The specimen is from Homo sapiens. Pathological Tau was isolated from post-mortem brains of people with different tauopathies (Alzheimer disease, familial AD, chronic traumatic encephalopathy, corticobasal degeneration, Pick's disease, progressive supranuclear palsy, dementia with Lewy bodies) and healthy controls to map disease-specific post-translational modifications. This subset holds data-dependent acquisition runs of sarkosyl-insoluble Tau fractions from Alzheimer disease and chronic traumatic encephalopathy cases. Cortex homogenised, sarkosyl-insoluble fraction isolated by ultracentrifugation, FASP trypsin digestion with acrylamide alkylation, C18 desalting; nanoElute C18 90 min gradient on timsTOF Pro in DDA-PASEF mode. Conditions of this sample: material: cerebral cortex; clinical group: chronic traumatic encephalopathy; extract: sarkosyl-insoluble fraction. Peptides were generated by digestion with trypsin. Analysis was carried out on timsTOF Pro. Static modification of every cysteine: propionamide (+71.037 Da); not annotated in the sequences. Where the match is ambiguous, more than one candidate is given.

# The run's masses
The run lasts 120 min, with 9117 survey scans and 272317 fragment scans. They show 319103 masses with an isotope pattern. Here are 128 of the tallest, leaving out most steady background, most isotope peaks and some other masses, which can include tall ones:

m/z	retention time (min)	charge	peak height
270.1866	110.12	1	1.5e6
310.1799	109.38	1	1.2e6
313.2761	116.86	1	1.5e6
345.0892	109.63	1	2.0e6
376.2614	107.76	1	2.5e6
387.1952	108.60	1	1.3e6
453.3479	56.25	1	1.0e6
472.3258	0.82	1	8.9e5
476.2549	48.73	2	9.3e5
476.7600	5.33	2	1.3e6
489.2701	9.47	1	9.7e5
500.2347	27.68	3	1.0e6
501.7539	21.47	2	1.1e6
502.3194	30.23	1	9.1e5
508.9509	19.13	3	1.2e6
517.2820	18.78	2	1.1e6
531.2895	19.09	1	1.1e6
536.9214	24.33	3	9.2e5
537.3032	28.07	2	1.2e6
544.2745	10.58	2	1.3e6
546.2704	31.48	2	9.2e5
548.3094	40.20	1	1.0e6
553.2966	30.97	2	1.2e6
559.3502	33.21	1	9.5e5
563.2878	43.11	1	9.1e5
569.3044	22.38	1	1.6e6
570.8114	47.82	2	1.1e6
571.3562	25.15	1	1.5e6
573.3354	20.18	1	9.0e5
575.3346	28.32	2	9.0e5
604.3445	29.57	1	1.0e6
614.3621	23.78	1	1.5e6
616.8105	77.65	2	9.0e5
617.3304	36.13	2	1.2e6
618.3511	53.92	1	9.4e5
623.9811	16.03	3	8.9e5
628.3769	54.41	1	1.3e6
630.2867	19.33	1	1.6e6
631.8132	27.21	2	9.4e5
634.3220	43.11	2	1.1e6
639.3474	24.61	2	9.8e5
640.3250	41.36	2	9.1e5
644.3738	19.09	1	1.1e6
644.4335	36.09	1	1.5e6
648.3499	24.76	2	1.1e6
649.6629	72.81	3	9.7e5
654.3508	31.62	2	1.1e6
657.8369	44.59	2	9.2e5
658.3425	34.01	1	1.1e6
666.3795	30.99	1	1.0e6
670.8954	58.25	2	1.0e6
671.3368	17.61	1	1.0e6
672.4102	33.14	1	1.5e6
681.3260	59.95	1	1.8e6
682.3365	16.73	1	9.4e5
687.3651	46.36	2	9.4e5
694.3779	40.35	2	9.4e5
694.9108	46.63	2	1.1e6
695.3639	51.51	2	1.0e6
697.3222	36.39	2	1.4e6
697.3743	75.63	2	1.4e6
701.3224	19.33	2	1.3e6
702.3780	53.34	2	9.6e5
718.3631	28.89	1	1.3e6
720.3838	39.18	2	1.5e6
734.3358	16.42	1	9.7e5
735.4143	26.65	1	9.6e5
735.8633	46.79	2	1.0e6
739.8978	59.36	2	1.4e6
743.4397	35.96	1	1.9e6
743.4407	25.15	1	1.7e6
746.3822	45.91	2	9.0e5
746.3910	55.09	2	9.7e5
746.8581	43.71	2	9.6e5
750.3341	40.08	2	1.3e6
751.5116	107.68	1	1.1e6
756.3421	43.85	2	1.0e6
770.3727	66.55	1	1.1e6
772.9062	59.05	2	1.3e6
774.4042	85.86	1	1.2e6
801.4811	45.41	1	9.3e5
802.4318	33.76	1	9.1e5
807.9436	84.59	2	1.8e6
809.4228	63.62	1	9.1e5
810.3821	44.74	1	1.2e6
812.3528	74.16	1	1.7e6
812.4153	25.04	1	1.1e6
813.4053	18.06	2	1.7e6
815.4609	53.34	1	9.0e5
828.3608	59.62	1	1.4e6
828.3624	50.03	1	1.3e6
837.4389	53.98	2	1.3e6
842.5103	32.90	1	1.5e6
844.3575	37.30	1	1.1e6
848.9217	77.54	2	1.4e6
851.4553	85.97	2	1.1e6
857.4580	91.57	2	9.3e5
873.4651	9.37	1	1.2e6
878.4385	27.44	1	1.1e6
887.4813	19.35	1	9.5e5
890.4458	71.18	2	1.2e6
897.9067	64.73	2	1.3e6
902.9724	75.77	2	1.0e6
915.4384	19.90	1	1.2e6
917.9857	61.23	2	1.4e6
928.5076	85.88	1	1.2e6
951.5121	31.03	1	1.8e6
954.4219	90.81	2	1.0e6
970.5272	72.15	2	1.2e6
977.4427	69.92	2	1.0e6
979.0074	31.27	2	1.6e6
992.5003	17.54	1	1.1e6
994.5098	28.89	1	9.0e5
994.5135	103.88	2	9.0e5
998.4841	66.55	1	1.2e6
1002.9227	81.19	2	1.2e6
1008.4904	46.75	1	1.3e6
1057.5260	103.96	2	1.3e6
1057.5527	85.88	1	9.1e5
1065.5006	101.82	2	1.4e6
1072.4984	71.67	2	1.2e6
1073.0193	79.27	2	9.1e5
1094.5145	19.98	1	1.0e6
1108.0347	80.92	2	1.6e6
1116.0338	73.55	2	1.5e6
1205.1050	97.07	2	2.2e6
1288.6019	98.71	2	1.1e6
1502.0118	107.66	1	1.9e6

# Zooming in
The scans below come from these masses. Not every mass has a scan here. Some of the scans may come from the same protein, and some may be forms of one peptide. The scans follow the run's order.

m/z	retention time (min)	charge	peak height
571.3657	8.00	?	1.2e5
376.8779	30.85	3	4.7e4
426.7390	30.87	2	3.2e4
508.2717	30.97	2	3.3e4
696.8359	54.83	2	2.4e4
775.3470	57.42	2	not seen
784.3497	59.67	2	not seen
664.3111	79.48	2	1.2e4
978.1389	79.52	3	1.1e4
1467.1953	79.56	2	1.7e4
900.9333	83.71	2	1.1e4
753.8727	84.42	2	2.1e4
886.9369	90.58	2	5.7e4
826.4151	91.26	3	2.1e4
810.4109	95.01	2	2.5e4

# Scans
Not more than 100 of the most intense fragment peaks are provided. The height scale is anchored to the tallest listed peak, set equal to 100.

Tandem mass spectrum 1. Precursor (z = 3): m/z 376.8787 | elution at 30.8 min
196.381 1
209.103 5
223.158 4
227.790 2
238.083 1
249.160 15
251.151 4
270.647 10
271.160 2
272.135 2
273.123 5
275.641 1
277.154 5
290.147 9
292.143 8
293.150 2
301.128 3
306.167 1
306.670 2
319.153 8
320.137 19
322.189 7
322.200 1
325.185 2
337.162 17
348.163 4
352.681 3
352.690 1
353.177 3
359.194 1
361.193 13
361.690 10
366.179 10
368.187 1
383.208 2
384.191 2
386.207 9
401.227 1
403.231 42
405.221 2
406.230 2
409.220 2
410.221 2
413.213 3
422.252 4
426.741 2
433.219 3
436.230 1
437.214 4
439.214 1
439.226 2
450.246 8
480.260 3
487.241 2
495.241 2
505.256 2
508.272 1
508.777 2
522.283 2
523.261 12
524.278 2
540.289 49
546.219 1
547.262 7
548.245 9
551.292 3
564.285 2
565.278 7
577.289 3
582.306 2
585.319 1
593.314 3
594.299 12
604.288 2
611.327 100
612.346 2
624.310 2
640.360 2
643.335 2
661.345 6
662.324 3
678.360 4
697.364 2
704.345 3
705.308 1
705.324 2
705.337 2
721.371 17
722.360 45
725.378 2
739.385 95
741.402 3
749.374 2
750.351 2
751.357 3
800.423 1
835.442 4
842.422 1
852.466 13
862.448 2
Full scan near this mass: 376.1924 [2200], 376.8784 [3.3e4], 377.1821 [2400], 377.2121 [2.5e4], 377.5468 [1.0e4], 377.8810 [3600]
Identified fragments:
- y2 +DR, 290.147
- y3 +I, 403.231
- y4 +H, 540.289
- y4(2+), 270.647
- y5 +A, 611.327
- y5(2+), 306.167
- y6 +Q, 739.385
- y7 +I, 852.466
- y7(2+), 426.741
- y8(2+) +Y, 508.272
- b2 +IY, 277.154
- y2-18, 272.135
- y2-17, 273.123
- y3-17, 386.207
- y4-18, 522.283
- y4-17, 523.261
- y5-18, 593.314
- y5-17, 594.299
- y6-18, 721.371
- y6-17, 722.360
- y6-18(2+), 361.193
- y7-17, 835.442
- a2, 249.160
- AH internal, 209.103
- HI-28 internal, 223.158
- HI internal, 251.151
- AHI internal, 322.189
- QAH internal, 337.162
- HID internal, 366.179
- AHID internal, 437.214
- IQAH internal, 450.246
Proposed sequence: IYIQAHIDR (99%)

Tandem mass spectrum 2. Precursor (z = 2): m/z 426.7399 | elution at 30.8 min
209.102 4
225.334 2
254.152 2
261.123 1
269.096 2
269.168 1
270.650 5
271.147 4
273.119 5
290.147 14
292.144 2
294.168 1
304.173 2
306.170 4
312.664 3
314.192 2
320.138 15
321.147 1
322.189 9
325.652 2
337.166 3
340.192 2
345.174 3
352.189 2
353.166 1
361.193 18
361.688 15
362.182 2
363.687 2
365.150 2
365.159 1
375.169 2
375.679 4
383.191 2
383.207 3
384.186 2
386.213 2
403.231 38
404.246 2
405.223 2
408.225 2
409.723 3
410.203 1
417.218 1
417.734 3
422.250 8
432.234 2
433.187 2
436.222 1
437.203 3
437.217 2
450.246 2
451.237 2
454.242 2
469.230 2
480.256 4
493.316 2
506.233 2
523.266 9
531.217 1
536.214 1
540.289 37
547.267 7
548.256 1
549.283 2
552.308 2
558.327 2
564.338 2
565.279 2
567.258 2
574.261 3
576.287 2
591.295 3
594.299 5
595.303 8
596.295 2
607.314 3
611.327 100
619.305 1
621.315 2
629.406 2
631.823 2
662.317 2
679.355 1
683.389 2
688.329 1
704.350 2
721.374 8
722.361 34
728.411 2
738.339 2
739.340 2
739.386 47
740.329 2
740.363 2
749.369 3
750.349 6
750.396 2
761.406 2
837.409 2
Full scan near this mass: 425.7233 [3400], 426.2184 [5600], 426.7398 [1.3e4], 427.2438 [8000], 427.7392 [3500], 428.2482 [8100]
Relative to scan 1, the neutral mass is about 276.15 Da lighter. The two peak together, so the shorter may have broken off the longer in the ion source. The peaks in common include that scan's y2, y3, y4, y4(2+), y5, y5(2+) and y6.
Identified fragments:
- y2 +DR, 290.147
- y3 +I, 403.231
- y4 +H, 540.289
- y4(2+), 270.650
- y5 +A, 611.327
- y5(2+), 306.170
- y6 +Q, 739.386
- b4, 450.246
- y2-17, 273.119
- y4-17, 523.266
- y5-17, 594.299
- y6-18, 721.374
- y6-17, 722.361
- y6-18(2+), 361.193
- b4-18, 432.234
- a4, 422.250
- precursor-18(2+), 417.734
- AH internal, 209.102
- AHI internal, 322.189
- AHID internal, 437.217
Proposed sequence: IQAHIDR (98%)

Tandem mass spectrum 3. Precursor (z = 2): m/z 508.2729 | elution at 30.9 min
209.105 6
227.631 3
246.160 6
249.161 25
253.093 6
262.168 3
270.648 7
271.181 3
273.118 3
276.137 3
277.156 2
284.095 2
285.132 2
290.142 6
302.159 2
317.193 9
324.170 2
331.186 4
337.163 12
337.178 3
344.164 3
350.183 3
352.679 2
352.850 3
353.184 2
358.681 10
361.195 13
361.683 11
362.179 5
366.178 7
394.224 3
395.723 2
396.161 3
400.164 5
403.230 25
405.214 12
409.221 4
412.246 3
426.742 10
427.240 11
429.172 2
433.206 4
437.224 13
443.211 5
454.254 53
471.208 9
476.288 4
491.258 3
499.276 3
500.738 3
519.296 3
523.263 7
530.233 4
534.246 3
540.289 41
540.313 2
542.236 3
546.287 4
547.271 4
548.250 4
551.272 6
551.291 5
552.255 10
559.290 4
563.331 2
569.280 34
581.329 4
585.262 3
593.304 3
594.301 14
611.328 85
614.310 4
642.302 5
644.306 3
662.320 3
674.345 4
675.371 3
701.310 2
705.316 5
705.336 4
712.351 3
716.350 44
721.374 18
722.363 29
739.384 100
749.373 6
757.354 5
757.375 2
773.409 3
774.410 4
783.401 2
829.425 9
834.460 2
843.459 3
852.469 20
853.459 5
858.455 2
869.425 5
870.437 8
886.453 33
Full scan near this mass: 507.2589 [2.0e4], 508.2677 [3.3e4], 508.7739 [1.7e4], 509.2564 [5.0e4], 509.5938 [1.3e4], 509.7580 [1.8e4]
Compared with scan 1, this peptide measures about 113.08 Da lighter. Shared peaks include scan 1's y3, y4, y4(2+), y5, y6, y7 and y7(2+).
Identified fragments:
- y3 +IDR, 403.230
- y4 +H, 540.289
- y4(2+), 270.648
- y5 +A, 611.328
- y6 +Q, 739.384
- y7 +I, 852.469
- y7(2+), 426.742
- b2 +YI, 277.156
- b3 +Q, 405.214
- y2-17, 273.118
- y4-17, 523.263
- y5-17, 594.301
- y6-18, 721.374
- y6-17, 722.363
- y6-18(2+), 361.195
- y6-17(2+), 361.683
- y7-18, 834.460
- a2, 249.161
- AH internal, 209.105
- QAH internal, 337.163
- HID internal, 366.178
- y7(2+) iso1, 427.240
Proposed sequence: YIQAHIDR (99%)

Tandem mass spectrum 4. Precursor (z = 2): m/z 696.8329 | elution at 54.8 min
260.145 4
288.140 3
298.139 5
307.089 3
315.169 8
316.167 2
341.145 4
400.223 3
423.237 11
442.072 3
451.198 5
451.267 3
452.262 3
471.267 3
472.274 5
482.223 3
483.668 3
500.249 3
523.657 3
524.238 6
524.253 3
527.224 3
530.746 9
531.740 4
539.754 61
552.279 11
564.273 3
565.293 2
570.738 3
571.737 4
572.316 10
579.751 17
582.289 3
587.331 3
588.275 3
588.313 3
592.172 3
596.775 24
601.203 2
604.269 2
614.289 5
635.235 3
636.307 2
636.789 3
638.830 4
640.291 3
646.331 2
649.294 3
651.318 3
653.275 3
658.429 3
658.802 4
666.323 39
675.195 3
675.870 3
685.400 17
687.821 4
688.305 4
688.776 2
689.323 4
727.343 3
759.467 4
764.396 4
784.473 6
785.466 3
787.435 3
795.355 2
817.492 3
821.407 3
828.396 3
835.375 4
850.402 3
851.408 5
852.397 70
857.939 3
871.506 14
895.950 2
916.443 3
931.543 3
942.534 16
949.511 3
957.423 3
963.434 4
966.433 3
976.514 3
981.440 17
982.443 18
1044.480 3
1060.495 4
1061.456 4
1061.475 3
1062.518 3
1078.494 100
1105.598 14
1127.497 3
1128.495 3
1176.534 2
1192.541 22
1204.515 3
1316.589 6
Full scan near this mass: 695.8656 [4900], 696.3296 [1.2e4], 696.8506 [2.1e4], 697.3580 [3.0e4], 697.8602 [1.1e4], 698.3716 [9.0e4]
Identified fragments:
- y3 +TFR, 423.237
- y4 +E, 552.279
- y5 +N, 666.323
- y6 +W, 852.397
- y7 +E, 981.440
- y8 +P, 1078.494
- y8(2+), 539.754
- y9 +N, 1192.541
- y9(2+), 596.775
- b3 +SLN, 315.169
- b6 +PEW, 727.343
- y5-17, 649.294
- y6-17, 835.375
- y7-18, 963.434
- y7-18(2+), 482.223
- y8-18, 1060.495
- y8-17, 1061.475
- y8-18(2+), 530.746
- b3-17, 298.139
- b5-17, 524.238
- precursor-18(2+), 687.821
- NPE internal, 341.145
- NPEW internal, 527.224
- y7 iso1, 982.443
Proposed sequence: SLNPEWNETFR (99%)

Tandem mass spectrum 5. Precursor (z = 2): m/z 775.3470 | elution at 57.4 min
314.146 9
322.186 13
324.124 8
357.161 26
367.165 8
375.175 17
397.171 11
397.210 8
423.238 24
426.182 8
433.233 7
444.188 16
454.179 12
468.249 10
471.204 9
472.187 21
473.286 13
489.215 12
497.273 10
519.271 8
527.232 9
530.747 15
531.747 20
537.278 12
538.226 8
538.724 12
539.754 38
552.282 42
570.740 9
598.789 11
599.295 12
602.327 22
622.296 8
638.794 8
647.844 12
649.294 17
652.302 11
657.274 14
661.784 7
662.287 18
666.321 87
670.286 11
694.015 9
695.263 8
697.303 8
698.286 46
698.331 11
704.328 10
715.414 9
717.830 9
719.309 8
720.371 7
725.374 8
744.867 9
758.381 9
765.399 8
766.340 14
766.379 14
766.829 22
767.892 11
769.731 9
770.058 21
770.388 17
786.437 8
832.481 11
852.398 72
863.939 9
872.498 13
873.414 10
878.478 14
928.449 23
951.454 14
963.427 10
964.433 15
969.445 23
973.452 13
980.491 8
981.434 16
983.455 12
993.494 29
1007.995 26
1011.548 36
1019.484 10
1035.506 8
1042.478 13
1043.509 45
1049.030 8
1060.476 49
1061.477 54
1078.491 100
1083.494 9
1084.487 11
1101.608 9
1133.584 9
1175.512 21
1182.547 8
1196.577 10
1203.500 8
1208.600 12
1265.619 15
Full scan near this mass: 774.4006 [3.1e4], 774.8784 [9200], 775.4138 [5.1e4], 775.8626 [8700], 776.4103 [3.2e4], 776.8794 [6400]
Relative to scan 4, the neutral mass is about 157.03 Da heavier. Recurring here: that scan's y3, y4, y5, y6, y7, y8 and y8(2+). Moved by the same mass: that scan's b3 to 472.187 (b4 here).
Identified fragments:
- y2 +FR, 322.186
- y3 +T, 423.238
- y4 +E, 552.282
- y5 +N, 666.321
- y6 +W, 852.398
- y7 +E, 981.434
- y8 +P, 1078.491
- y8(2+), 539.754
- y9 +N[-17.0265], 1175.512
- b3 +CSL, 375.175
- b4 +N[-17.0265], 472.187
- b6 +PE, 698.286
- y5-17, 649.294
- y7-18, 963.427
- y7-17, 964.433
- y8-18, 1060.476
- y8-17, 1061.477
- y8-18(2+), 530.747
- b3-18, 357.161
- b4-18, 454.179
- a6, 670.286
- precursor-18(2+), 766.340
- precursor-17(2+), 766.829
Proposed sequence: CSLN[-17.0265]PEWNETFR (90%)

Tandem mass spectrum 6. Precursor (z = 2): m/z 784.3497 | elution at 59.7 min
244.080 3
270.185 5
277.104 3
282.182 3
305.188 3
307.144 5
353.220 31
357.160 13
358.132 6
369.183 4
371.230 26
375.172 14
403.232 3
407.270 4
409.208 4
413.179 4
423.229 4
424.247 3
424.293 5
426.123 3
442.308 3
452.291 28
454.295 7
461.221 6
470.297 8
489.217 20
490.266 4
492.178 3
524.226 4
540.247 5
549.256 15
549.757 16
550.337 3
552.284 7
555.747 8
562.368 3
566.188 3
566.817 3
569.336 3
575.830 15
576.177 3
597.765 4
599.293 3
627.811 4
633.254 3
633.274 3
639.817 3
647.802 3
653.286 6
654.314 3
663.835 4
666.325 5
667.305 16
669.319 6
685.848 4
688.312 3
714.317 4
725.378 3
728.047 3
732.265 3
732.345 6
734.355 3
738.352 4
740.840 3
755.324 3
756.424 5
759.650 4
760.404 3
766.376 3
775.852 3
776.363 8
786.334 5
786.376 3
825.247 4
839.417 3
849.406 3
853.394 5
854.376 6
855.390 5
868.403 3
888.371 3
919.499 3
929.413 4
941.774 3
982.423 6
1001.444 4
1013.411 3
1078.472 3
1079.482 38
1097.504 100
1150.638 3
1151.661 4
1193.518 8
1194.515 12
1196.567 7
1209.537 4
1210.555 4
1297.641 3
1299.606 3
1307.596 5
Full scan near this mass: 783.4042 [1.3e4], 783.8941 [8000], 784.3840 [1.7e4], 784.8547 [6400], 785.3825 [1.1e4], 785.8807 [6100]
Against scan 5, the neutral mass is about 18.01 Da heavier. Recurring here: scan 5's b3, y3 and y4. Moved by the same mass: that scan's y9 to 1193.518.
Identified fragments:
- y3 +TFR, 423.229
- y4 +E, 552.284
- y5 +N[+0.9840], 667.305
- y6 +W, 853.394
- y7 +E, 982.423
- y8 +P, 1079.482
- y8(2+), 540.247
- y9 +N, 1193.518
- b3 +CSL, 375.172
- b4 +N, 489.217
- y11-18(2+), 688.312
- b3-18, 357.160
- a4, 461.221
Proposed sequence: CSLNPEWN[+0.9840]ETFR (98%)

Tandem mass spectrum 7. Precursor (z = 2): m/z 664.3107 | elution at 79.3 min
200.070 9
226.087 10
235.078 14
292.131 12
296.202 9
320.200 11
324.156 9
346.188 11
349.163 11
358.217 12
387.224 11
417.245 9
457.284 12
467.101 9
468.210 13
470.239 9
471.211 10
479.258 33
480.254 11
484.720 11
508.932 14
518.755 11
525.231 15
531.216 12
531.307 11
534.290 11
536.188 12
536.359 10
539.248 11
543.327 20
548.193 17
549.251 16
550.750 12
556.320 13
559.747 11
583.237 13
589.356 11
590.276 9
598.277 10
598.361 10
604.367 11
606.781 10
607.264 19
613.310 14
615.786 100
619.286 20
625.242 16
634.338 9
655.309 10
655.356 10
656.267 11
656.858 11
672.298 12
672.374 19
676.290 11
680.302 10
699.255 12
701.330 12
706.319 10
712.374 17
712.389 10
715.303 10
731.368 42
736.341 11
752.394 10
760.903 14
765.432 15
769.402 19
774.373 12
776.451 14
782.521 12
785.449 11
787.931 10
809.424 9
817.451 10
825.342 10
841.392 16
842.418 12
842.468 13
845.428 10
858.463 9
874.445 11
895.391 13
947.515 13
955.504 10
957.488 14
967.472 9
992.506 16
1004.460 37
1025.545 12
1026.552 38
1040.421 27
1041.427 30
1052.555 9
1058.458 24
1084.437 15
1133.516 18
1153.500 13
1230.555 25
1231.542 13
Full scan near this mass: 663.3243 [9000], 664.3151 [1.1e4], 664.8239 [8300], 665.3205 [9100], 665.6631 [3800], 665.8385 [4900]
Identified fragments:
- y3 +ELR, 417.245
- y6 +ANE, 731.368
- y9 +GSE, 1004.460
- y10 +E, 1133.516
- y11 +P, 1230.555
- y11(2+), 615.786
- b3 +PPE, 324.156
- b5 +GS, 468.210
- b10, 1040.421
- b11 +L, 1153.500
- y11-18(2+), 606.781
- y11-17(2+), 607.264
- precursor-18(2+), 655.309
- b10 iso1, 1041.427
Proposed sequence: PPEGSEANEELR (99%)

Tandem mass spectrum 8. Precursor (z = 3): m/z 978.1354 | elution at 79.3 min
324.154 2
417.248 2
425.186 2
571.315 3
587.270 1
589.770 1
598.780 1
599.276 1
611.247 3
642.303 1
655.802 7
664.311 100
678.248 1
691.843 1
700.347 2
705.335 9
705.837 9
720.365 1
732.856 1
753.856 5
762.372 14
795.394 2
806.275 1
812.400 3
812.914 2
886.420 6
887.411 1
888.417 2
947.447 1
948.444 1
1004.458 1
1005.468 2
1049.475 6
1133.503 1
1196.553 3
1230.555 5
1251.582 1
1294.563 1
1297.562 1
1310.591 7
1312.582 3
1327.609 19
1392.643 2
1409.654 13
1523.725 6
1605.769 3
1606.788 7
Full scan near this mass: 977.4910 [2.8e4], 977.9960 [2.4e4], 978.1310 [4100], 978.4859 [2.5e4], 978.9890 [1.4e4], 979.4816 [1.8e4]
Against scan 7, the neutral mass is about 1604.78 Da heavier. Shared peaks include that scan's y3, y9, y10 and y11.
Identified fragments:
- y3 +ELR, 417.248
- y8, 947.447
- y9 +G, 1004.458
- y10 +E, 1133.503
- y11 +P, 1230.555
- y12 +P, 1327.609
- y12(2+), 664.311
- y14 +PV, 1523.725
- y14(2+), 762.372
- b5, 571.315
- b6 +E, 700.347
- b8 +GE, 886.420
- b9 +Y, 1049.475
- b10 +F, 1196.553
- b11 +N, 1310.591
- b12 +V, 1409.654
- b14 +PV, 1605.769
- y12-17(2+), 655.802
- y13-17(2+), 705.335
- y14-17(2+), 753.856
- b12-17, 1392.643
- PPE internal, 324.154
- y13-17(2+) iso1, 705.837
- y8 iso1, 948.444
Proposed sequence: LLSQEEGEYFNVPVPPEGSEANEELR (99%)

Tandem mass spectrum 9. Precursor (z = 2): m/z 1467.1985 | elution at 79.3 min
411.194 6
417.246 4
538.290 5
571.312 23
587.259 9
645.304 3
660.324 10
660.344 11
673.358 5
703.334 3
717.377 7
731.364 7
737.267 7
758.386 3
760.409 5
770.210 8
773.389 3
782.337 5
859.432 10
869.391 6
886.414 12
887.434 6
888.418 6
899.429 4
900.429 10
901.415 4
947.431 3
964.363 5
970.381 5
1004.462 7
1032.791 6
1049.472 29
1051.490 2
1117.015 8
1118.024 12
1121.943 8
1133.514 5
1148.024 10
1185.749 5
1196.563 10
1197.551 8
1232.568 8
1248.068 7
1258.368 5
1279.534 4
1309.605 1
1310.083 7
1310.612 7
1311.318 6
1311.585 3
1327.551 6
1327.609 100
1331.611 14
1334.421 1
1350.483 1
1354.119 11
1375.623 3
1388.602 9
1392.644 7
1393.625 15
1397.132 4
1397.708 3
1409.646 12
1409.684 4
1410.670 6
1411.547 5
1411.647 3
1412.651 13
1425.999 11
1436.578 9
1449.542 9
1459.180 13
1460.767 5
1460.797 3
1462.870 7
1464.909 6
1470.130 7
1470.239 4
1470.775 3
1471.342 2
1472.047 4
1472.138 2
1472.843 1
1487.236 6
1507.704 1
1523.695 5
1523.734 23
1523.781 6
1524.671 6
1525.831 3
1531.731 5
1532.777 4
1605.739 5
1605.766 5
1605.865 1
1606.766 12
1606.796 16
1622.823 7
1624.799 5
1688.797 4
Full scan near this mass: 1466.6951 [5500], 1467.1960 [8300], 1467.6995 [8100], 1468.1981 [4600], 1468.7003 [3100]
Against scan 8, this peptide measures about 1.00 Da heavier. The peaks in common include scan 8's b9, b10, y3, y8, y9, y10, y12 and y14. Shifted by that mass: that scan's b11 to 1311.585, b12 to 1410.670, b14 to 1606.766.
Identified fragments:
- y3 +ELR, 417.246
- y5 +NE, 660.324
- y6 +A, 731.364
- y8 +SE, 947.431
- y9 +G, 1004.462
- y10 +E, 1133.514
- y12 +PP, 1327.609
- y14 +PV, 1523.734
- y15 +V, 1622.823
- y23(2+), 1310.612
- y24(2+) +S, 1354.119
- b5, 571.312
- b8 +EGE, 886.414
- b9 +Y, 1049.472
- b10 +F, 1196.563
- b11 +N[+0.9840], 1311.585
- b12 +V, 1410.670
- b13 +P, 1507.704
- b14 +V, 1606.766
- y12-18, 1309.605
- y13-17, 1409.646
- y15-17, 1605.766
- b8-17, 869.391
- b12-18, 1392.644
- b12-17, 1393.625
Proposed sequence: LLSQEEGEYFN[+0.9840]VPVPPEGSEANEELR (55%); LLSQEEGEYFNVPVPPEGSEANEELR selected as M+1 (45%)
A deamidated peptide is hard to tell from a heavier isotope of the unmodified one.

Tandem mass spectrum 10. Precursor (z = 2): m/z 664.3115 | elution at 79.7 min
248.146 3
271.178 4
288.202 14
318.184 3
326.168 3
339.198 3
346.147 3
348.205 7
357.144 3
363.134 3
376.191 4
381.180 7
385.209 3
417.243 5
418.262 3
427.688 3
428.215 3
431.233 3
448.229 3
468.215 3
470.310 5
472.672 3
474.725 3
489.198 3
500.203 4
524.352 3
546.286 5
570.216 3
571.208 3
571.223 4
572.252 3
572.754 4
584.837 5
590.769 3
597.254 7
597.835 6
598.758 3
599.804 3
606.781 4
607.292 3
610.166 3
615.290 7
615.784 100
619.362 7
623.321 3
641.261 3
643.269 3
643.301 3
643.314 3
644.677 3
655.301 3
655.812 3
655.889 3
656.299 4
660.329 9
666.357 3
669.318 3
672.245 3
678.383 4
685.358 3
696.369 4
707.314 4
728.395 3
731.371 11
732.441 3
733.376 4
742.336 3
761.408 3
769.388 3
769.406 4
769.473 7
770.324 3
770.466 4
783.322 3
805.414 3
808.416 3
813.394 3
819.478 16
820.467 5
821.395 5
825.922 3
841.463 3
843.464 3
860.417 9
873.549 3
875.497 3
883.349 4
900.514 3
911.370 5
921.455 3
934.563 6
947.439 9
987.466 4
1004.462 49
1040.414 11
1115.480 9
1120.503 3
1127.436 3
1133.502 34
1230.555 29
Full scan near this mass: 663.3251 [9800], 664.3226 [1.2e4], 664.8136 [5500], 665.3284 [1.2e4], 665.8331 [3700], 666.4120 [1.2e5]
Same precursor as scan 7 and at about the same time. Shared peaks include scan 7's b5, b10, y3, y6, y9, y10, y11 and y11(2+).
Identified fragments:
- y2 +LR, 288.202
- y3 +E, 417.243
- y4 +E, 546.286
- y5 +N, 660.329
- y6 +A, 731.371
- y7 +E, 860.417
- y8 +S, 947.439
- y9 +G, 1004.462
- y10 +E, 1133.502
- y11 +P, 1230.555
- y11(2+), 615.784
- b4, 381.180
- b5 +S, 468.215
- b6 +E, 597.254
- b9 +ANE, 911.370
- b10 +E, 1040.414
- y2-17, 271.178
- y5-17, 643.301
- y10-18, 1115.480
- y11-18(2+), 606.781
- precursor-18(2+), 655.301
Proposed sequence: PPEGSEANEELR (99%)

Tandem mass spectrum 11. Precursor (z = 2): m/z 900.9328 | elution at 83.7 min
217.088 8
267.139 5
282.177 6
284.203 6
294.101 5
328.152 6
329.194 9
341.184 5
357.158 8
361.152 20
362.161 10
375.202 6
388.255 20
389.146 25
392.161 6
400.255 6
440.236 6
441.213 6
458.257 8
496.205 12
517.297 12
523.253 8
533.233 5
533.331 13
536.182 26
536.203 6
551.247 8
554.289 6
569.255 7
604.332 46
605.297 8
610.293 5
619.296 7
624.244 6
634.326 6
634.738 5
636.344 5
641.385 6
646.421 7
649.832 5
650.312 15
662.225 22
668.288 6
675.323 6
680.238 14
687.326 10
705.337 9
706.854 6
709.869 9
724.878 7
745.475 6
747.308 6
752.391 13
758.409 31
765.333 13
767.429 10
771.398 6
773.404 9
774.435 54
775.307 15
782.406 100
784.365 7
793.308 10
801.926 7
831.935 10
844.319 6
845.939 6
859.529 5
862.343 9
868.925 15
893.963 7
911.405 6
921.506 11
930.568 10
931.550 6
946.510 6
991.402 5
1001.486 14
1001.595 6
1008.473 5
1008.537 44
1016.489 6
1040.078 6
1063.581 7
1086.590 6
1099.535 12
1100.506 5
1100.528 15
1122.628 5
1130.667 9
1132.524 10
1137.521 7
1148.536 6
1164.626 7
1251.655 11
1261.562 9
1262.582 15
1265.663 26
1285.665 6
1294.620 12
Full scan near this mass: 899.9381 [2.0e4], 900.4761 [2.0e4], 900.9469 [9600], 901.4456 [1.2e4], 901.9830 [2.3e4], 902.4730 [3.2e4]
Identified fragments:
- y3 +LQK, 388.255
- y4 +E, 517.297
- y5 +S, 604.332
- y7 +GI, 774.435
- y8 +F, 921.506
- y9 +S, 1008.537
- y12 +GSL, 1265.663
- b4, 536.182
- b6 +GS, 680.238
- b7 +L, 793.308
- b6-18, 662.225
- b7-18, 775.307
- b8-18, 862.343
Proposed sequence: [+27.9949]-NDFMGSLSFGISELQK (85%)

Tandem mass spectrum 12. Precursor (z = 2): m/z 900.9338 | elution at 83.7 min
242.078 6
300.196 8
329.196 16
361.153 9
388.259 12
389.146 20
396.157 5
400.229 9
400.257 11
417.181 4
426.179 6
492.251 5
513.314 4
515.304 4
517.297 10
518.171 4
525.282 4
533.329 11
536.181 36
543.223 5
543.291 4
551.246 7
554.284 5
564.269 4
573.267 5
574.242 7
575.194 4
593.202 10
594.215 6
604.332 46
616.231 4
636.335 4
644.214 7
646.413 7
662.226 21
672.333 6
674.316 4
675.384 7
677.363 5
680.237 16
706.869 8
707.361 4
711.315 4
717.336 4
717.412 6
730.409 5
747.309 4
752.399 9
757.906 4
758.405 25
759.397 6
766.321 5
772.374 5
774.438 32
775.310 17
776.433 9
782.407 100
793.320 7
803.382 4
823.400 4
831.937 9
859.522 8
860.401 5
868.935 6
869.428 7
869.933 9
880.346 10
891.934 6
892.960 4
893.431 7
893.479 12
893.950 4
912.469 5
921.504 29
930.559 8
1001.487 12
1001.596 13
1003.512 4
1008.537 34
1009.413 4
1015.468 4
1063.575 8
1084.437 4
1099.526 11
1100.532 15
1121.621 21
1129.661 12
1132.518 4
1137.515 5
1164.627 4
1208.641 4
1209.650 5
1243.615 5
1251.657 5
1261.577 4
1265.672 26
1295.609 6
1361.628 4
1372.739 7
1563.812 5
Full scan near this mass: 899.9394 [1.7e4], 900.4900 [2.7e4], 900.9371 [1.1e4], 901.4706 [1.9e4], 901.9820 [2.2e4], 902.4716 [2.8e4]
The same precursor as scan 11 and at about the same time. Recurring here: scan 11's b7, y3, y4, y5, y7, y8, y9 and y12.
Identified fragments:
- y3 +LQK, 388.259
- y4 +E, 517.297
- y5 +S, 604.332
- y6 +I, 717.412
- y7 +G, 774.438
- y8 +F, 921.504
- y9 +S, 1008.537
- y10 +L, 1121.621
- y11 +S, 1208.641
- y12 +G, 1265.672
- b4, 536.181
- b5 +G, 593.202
- b6 +S, 680.237
- b7 +L, 793.320
- b8 +S, 880.346
- b10 +FG, 1084.437
- b4-18, 518.171
- b5-18, 575.194
- b6-18, 662.226
- b7-18, 775.310
- b9-18, 1009.413
- precursor-18(2+), 891.934
- y11 iso1, 1209.650
Proposed sequence: [+27.9949]-NDFMGSLSFGISELQK (85%)

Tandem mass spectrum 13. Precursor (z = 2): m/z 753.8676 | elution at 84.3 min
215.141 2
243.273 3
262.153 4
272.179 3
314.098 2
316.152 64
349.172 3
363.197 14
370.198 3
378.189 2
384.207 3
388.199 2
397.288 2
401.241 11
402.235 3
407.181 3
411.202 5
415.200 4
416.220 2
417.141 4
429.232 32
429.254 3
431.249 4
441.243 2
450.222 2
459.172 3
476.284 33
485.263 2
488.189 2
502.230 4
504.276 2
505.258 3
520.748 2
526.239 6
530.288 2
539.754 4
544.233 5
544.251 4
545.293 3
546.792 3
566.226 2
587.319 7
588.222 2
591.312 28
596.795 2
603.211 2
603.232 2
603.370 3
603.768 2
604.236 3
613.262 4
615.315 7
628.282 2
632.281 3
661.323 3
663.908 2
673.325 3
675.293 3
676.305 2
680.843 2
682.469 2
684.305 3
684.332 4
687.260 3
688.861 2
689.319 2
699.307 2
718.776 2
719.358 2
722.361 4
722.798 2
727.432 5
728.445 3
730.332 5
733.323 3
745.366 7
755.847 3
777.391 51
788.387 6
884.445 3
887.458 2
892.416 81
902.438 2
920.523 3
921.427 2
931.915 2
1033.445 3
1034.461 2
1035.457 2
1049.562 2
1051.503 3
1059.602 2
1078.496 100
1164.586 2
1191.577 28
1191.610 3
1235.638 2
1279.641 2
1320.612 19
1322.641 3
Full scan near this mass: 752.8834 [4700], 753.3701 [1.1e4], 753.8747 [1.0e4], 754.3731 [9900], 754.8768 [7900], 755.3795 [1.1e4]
Identified fragments:
- y2 +SR, 262.153
- y3 +T, 363.197
- y4 +L, 476.284
- y5 +D, 591.312
- y6 +W, 777.391
- y7 +D, 892.416
- y8 +W, 1078.496
- y8(2+), 539.754
- y9 +I, 1191.577
- y10 +E, 1320.612
- b3 +SVE, 316.152
- b4 +I, 429.232
- b5 +W, 615.315
- b6 +D, 730.332
- a4, 401.241
- a5, 587.319
- precursor-17(2+), 745.366
- LT internal, 215.141
- IWD internal, 415.200
- DWD internal, 417.141
- WDW internal, 488.189
Proposed sequence: SVEIWDWDLTSR (99%)

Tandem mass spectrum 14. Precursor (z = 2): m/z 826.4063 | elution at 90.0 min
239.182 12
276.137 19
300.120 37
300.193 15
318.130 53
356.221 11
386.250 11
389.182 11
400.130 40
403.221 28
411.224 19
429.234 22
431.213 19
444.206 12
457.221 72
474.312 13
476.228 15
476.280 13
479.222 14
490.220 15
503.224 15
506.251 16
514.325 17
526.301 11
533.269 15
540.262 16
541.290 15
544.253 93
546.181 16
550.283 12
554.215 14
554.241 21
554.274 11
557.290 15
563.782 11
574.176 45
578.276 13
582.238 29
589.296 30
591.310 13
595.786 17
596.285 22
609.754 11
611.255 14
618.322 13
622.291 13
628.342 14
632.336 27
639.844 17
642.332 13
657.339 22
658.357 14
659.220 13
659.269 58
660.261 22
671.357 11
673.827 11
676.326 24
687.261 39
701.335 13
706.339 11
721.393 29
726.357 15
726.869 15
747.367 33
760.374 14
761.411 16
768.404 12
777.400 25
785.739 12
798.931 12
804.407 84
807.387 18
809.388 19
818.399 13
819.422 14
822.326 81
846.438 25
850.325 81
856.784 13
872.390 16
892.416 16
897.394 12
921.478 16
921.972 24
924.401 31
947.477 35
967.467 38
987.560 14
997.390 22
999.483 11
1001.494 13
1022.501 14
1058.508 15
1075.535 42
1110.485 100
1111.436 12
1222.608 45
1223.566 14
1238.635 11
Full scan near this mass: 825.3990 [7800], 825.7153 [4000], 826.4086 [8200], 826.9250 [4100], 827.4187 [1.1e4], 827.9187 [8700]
Identified fragments:
- y4, 476.280
- y5 +D, 591.310
- y6 +W, 777.400
- y7 +D, 892.416
- y8 +W[+31.9898], 1110.485
- y9 +I, 1223.566
- y11(2+) +VE, 726.357
- b3 +LSV, 300.193
- b4 +E, 429.234
- b6 +IW[+31.9898], 760.374
- b4-18, 411.224
Proposed sequence: LSVEIW[+31.9898]DWDLTSR (25%); LSVEIWDW[+31.9898]DLTSR (10%)
Too few site-determining ions to place the modification firmly.

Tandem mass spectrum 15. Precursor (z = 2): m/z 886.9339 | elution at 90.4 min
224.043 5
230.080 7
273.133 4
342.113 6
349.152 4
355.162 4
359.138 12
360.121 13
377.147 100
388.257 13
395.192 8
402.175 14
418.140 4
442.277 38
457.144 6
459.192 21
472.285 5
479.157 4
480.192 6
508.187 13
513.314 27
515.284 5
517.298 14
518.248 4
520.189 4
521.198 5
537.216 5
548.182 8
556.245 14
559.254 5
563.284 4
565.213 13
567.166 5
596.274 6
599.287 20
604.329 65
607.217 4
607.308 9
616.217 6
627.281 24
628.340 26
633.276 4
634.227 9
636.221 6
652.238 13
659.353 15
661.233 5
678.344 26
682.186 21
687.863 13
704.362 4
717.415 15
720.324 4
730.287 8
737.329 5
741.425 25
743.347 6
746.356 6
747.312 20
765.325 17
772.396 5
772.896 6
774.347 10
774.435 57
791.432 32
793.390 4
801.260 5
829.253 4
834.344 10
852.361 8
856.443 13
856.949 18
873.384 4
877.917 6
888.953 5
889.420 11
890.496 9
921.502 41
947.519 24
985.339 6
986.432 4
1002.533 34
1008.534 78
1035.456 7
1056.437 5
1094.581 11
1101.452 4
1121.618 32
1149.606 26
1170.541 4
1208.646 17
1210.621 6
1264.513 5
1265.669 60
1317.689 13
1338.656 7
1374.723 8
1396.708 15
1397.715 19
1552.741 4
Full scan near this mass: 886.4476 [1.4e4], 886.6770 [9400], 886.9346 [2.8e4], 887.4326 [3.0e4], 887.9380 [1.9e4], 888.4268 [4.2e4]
Compared with scan 11, this peptide measures about 28.00 Da lighter. Shared peaks include scan 11's y3, y4, y5, y7, y8, y9 and y12. Shifted by that mass: that scan's b4 to 508.187, b6 to 652.238, b7 to 765.325.
Identified fragments:
- y3 +LQK, 388.257
- y4 +E, 517.298
- y5 +S, 604.329
- y6 +I, 717.415
- y7 +G, 774.435
- y8 +F, 921.502
- y9 +S, 1008.534
- y10 +L, 1121.618
- y11 +S, 1208.646
- y12 +G, 1265.669
- y13 +M, 1396.708
- y14(2+) +F, 772.396
- b2 +ND, 230.080
- b3 +F, 377.147
- b4 +M, 508.187
- b5 +G, 565.213
- b6 +S, 652.238
- b7 +L, 765.325
- b8 +S, 852.361
- b10 +FG, 1056.437
- b3-18, 359.138
- b3-17, 360.121
- b5-17, 548.182
- b6-18, 634.227
- b7-18, 747.312
- b8-18, 834.344
- a3, 349.152
- a4, 480.192
- a5, 537.216
- a7, 737.329
- precursor-18(2+), 877.917
- y14(2+) iso1, 772.896
- y13 iso1, 1397.715
Proposed sequence: NDFMGSLSFGISELQK (99%)

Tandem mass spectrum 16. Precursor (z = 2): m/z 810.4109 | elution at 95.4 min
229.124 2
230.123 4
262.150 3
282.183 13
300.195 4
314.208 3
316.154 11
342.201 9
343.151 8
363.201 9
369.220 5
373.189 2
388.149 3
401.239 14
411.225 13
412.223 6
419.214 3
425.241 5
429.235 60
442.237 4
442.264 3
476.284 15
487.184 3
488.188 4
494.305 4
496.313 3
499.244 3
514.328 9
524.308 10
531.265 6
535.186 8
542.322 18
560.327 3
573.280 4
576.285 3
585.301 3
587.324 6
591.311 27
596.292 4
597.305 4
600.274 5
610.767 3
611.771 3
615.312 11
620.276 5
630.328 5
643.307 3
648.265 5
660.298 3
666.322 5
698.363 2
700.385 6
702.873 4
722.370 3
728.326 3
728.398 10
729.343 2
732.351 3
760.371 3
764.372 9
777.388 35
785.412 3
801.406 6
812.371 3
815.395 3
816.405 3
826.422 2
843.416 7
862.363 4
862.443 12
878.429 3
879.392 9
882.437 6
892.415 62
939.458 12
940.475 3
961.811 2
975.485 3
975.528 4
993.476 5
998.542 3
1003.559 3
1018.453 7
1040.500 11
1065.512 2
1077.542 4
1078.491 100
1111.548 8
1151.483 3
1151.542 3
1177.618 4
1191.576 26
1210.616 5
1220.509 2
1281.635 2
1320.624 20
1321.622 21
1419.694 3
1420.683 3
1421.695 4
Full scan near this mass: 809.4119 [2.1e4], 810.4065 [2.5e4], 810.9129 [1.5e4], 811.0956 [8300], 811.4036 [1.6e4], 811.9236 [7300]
Compared with scan 13, the neutral mass is about 113.09 Da heavier. Shared peaks include scan 13's y3, y4, y5, y6, y7, y8, y9 and y10. Moved by the same mass, divided by the ion's charge: scan 13's b3 to 429.235 (b4 here), b4 to 542.322 (b5 here), b5 to 728.398 (b6 here), b6 to 843.416 (b7 here), y8(2+) to 596.292 (y9(2+) here).
Identified fragments:
- y2 +SR, 262.150
- y3 +T, 363.201
- y4 +L, 476.284
- y5 +D, 591.311
- y6 +W, 777.388
- y7 +D, 892.415
- y8 +W, 1078.491
- y9 +I, 1191.576
- y9(2+), 596.292
- y10 +E, 1320.624
- y11 +V, 1419.694
- b3 +LSV, 300.195
- b4 +E, 429.235
- b5 +I, 542.322
- b6 +W, 728.398
- b7 +D, 843.416
- y6-17, 760.371
- b3-18, 282.183
- b4-18, 411.225
- b5-18, 524.308
- a4, 401.239
- precursor-18(2+), 801.406
- VEI internal, 342.201
- y10 iso1, 1321.622
Proposed sequence: LSVEIWDWDLTSR (99%)
Likely also present: VSCLGVTDDGMAVATGSWDSFLK [z=3] - b6 630.328, y7 882.437, y8 939.458, b10 1018.453, y9 1040.500, y10 1111.548, y11 1210.616

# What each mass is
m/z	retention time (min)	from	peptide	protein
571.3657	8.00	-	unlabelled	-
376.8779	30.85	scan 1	IYIQAHIDR	PRKCB
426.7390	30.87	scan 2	IQAHIDR	PRKCB
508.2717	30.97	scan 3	YIQAHIDR	PRKCB
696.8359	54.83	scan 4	SLNPEWNETFR	PRKCB
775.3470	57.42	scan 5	CSLN[-17.0265]PEWNETFR	PRKCB
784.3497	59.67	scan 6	CSLNPEWN[+0.9840]ETFR	PRKCB
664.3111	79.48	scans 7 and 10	PPEGSEANEELR	PRKCB
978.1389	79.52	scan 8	LLSQEEGEYFNVPVPPEGSEANEELR	PRKCB
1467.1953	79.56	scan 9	LLSQEEGEYFN[+0.9840]VPVPPEGSEANEELR (uncertain)	PRKCB
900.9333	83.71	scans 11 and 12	[+27.9949]-NDFMGSLSFGISELQK	PRKCB
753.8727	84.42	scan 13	SVEIWDWDLTSR	PRKCB
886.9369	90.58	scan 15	NDFMGSLSFGISELQK	PRKCB
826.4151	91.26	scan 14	LSVEIW[+31.9898]DWDLTSR (only a guess)	PRKCB, if the peptide is right
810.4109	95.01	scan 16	LSVEIWDWDLTSR	PRKCB

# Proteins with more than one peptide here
- Scans 1, 2, 3, 4, 5, 6, 7, 8, 9, 10, 11, 12, 13, 15 and 16: 10 peptides of Protein kinase C beta type (PRKCB, P05771). These scans cover residues 162-170, 217-228, 240-268 and 277-302 of its 671 residues. Scan 14 may belong here too.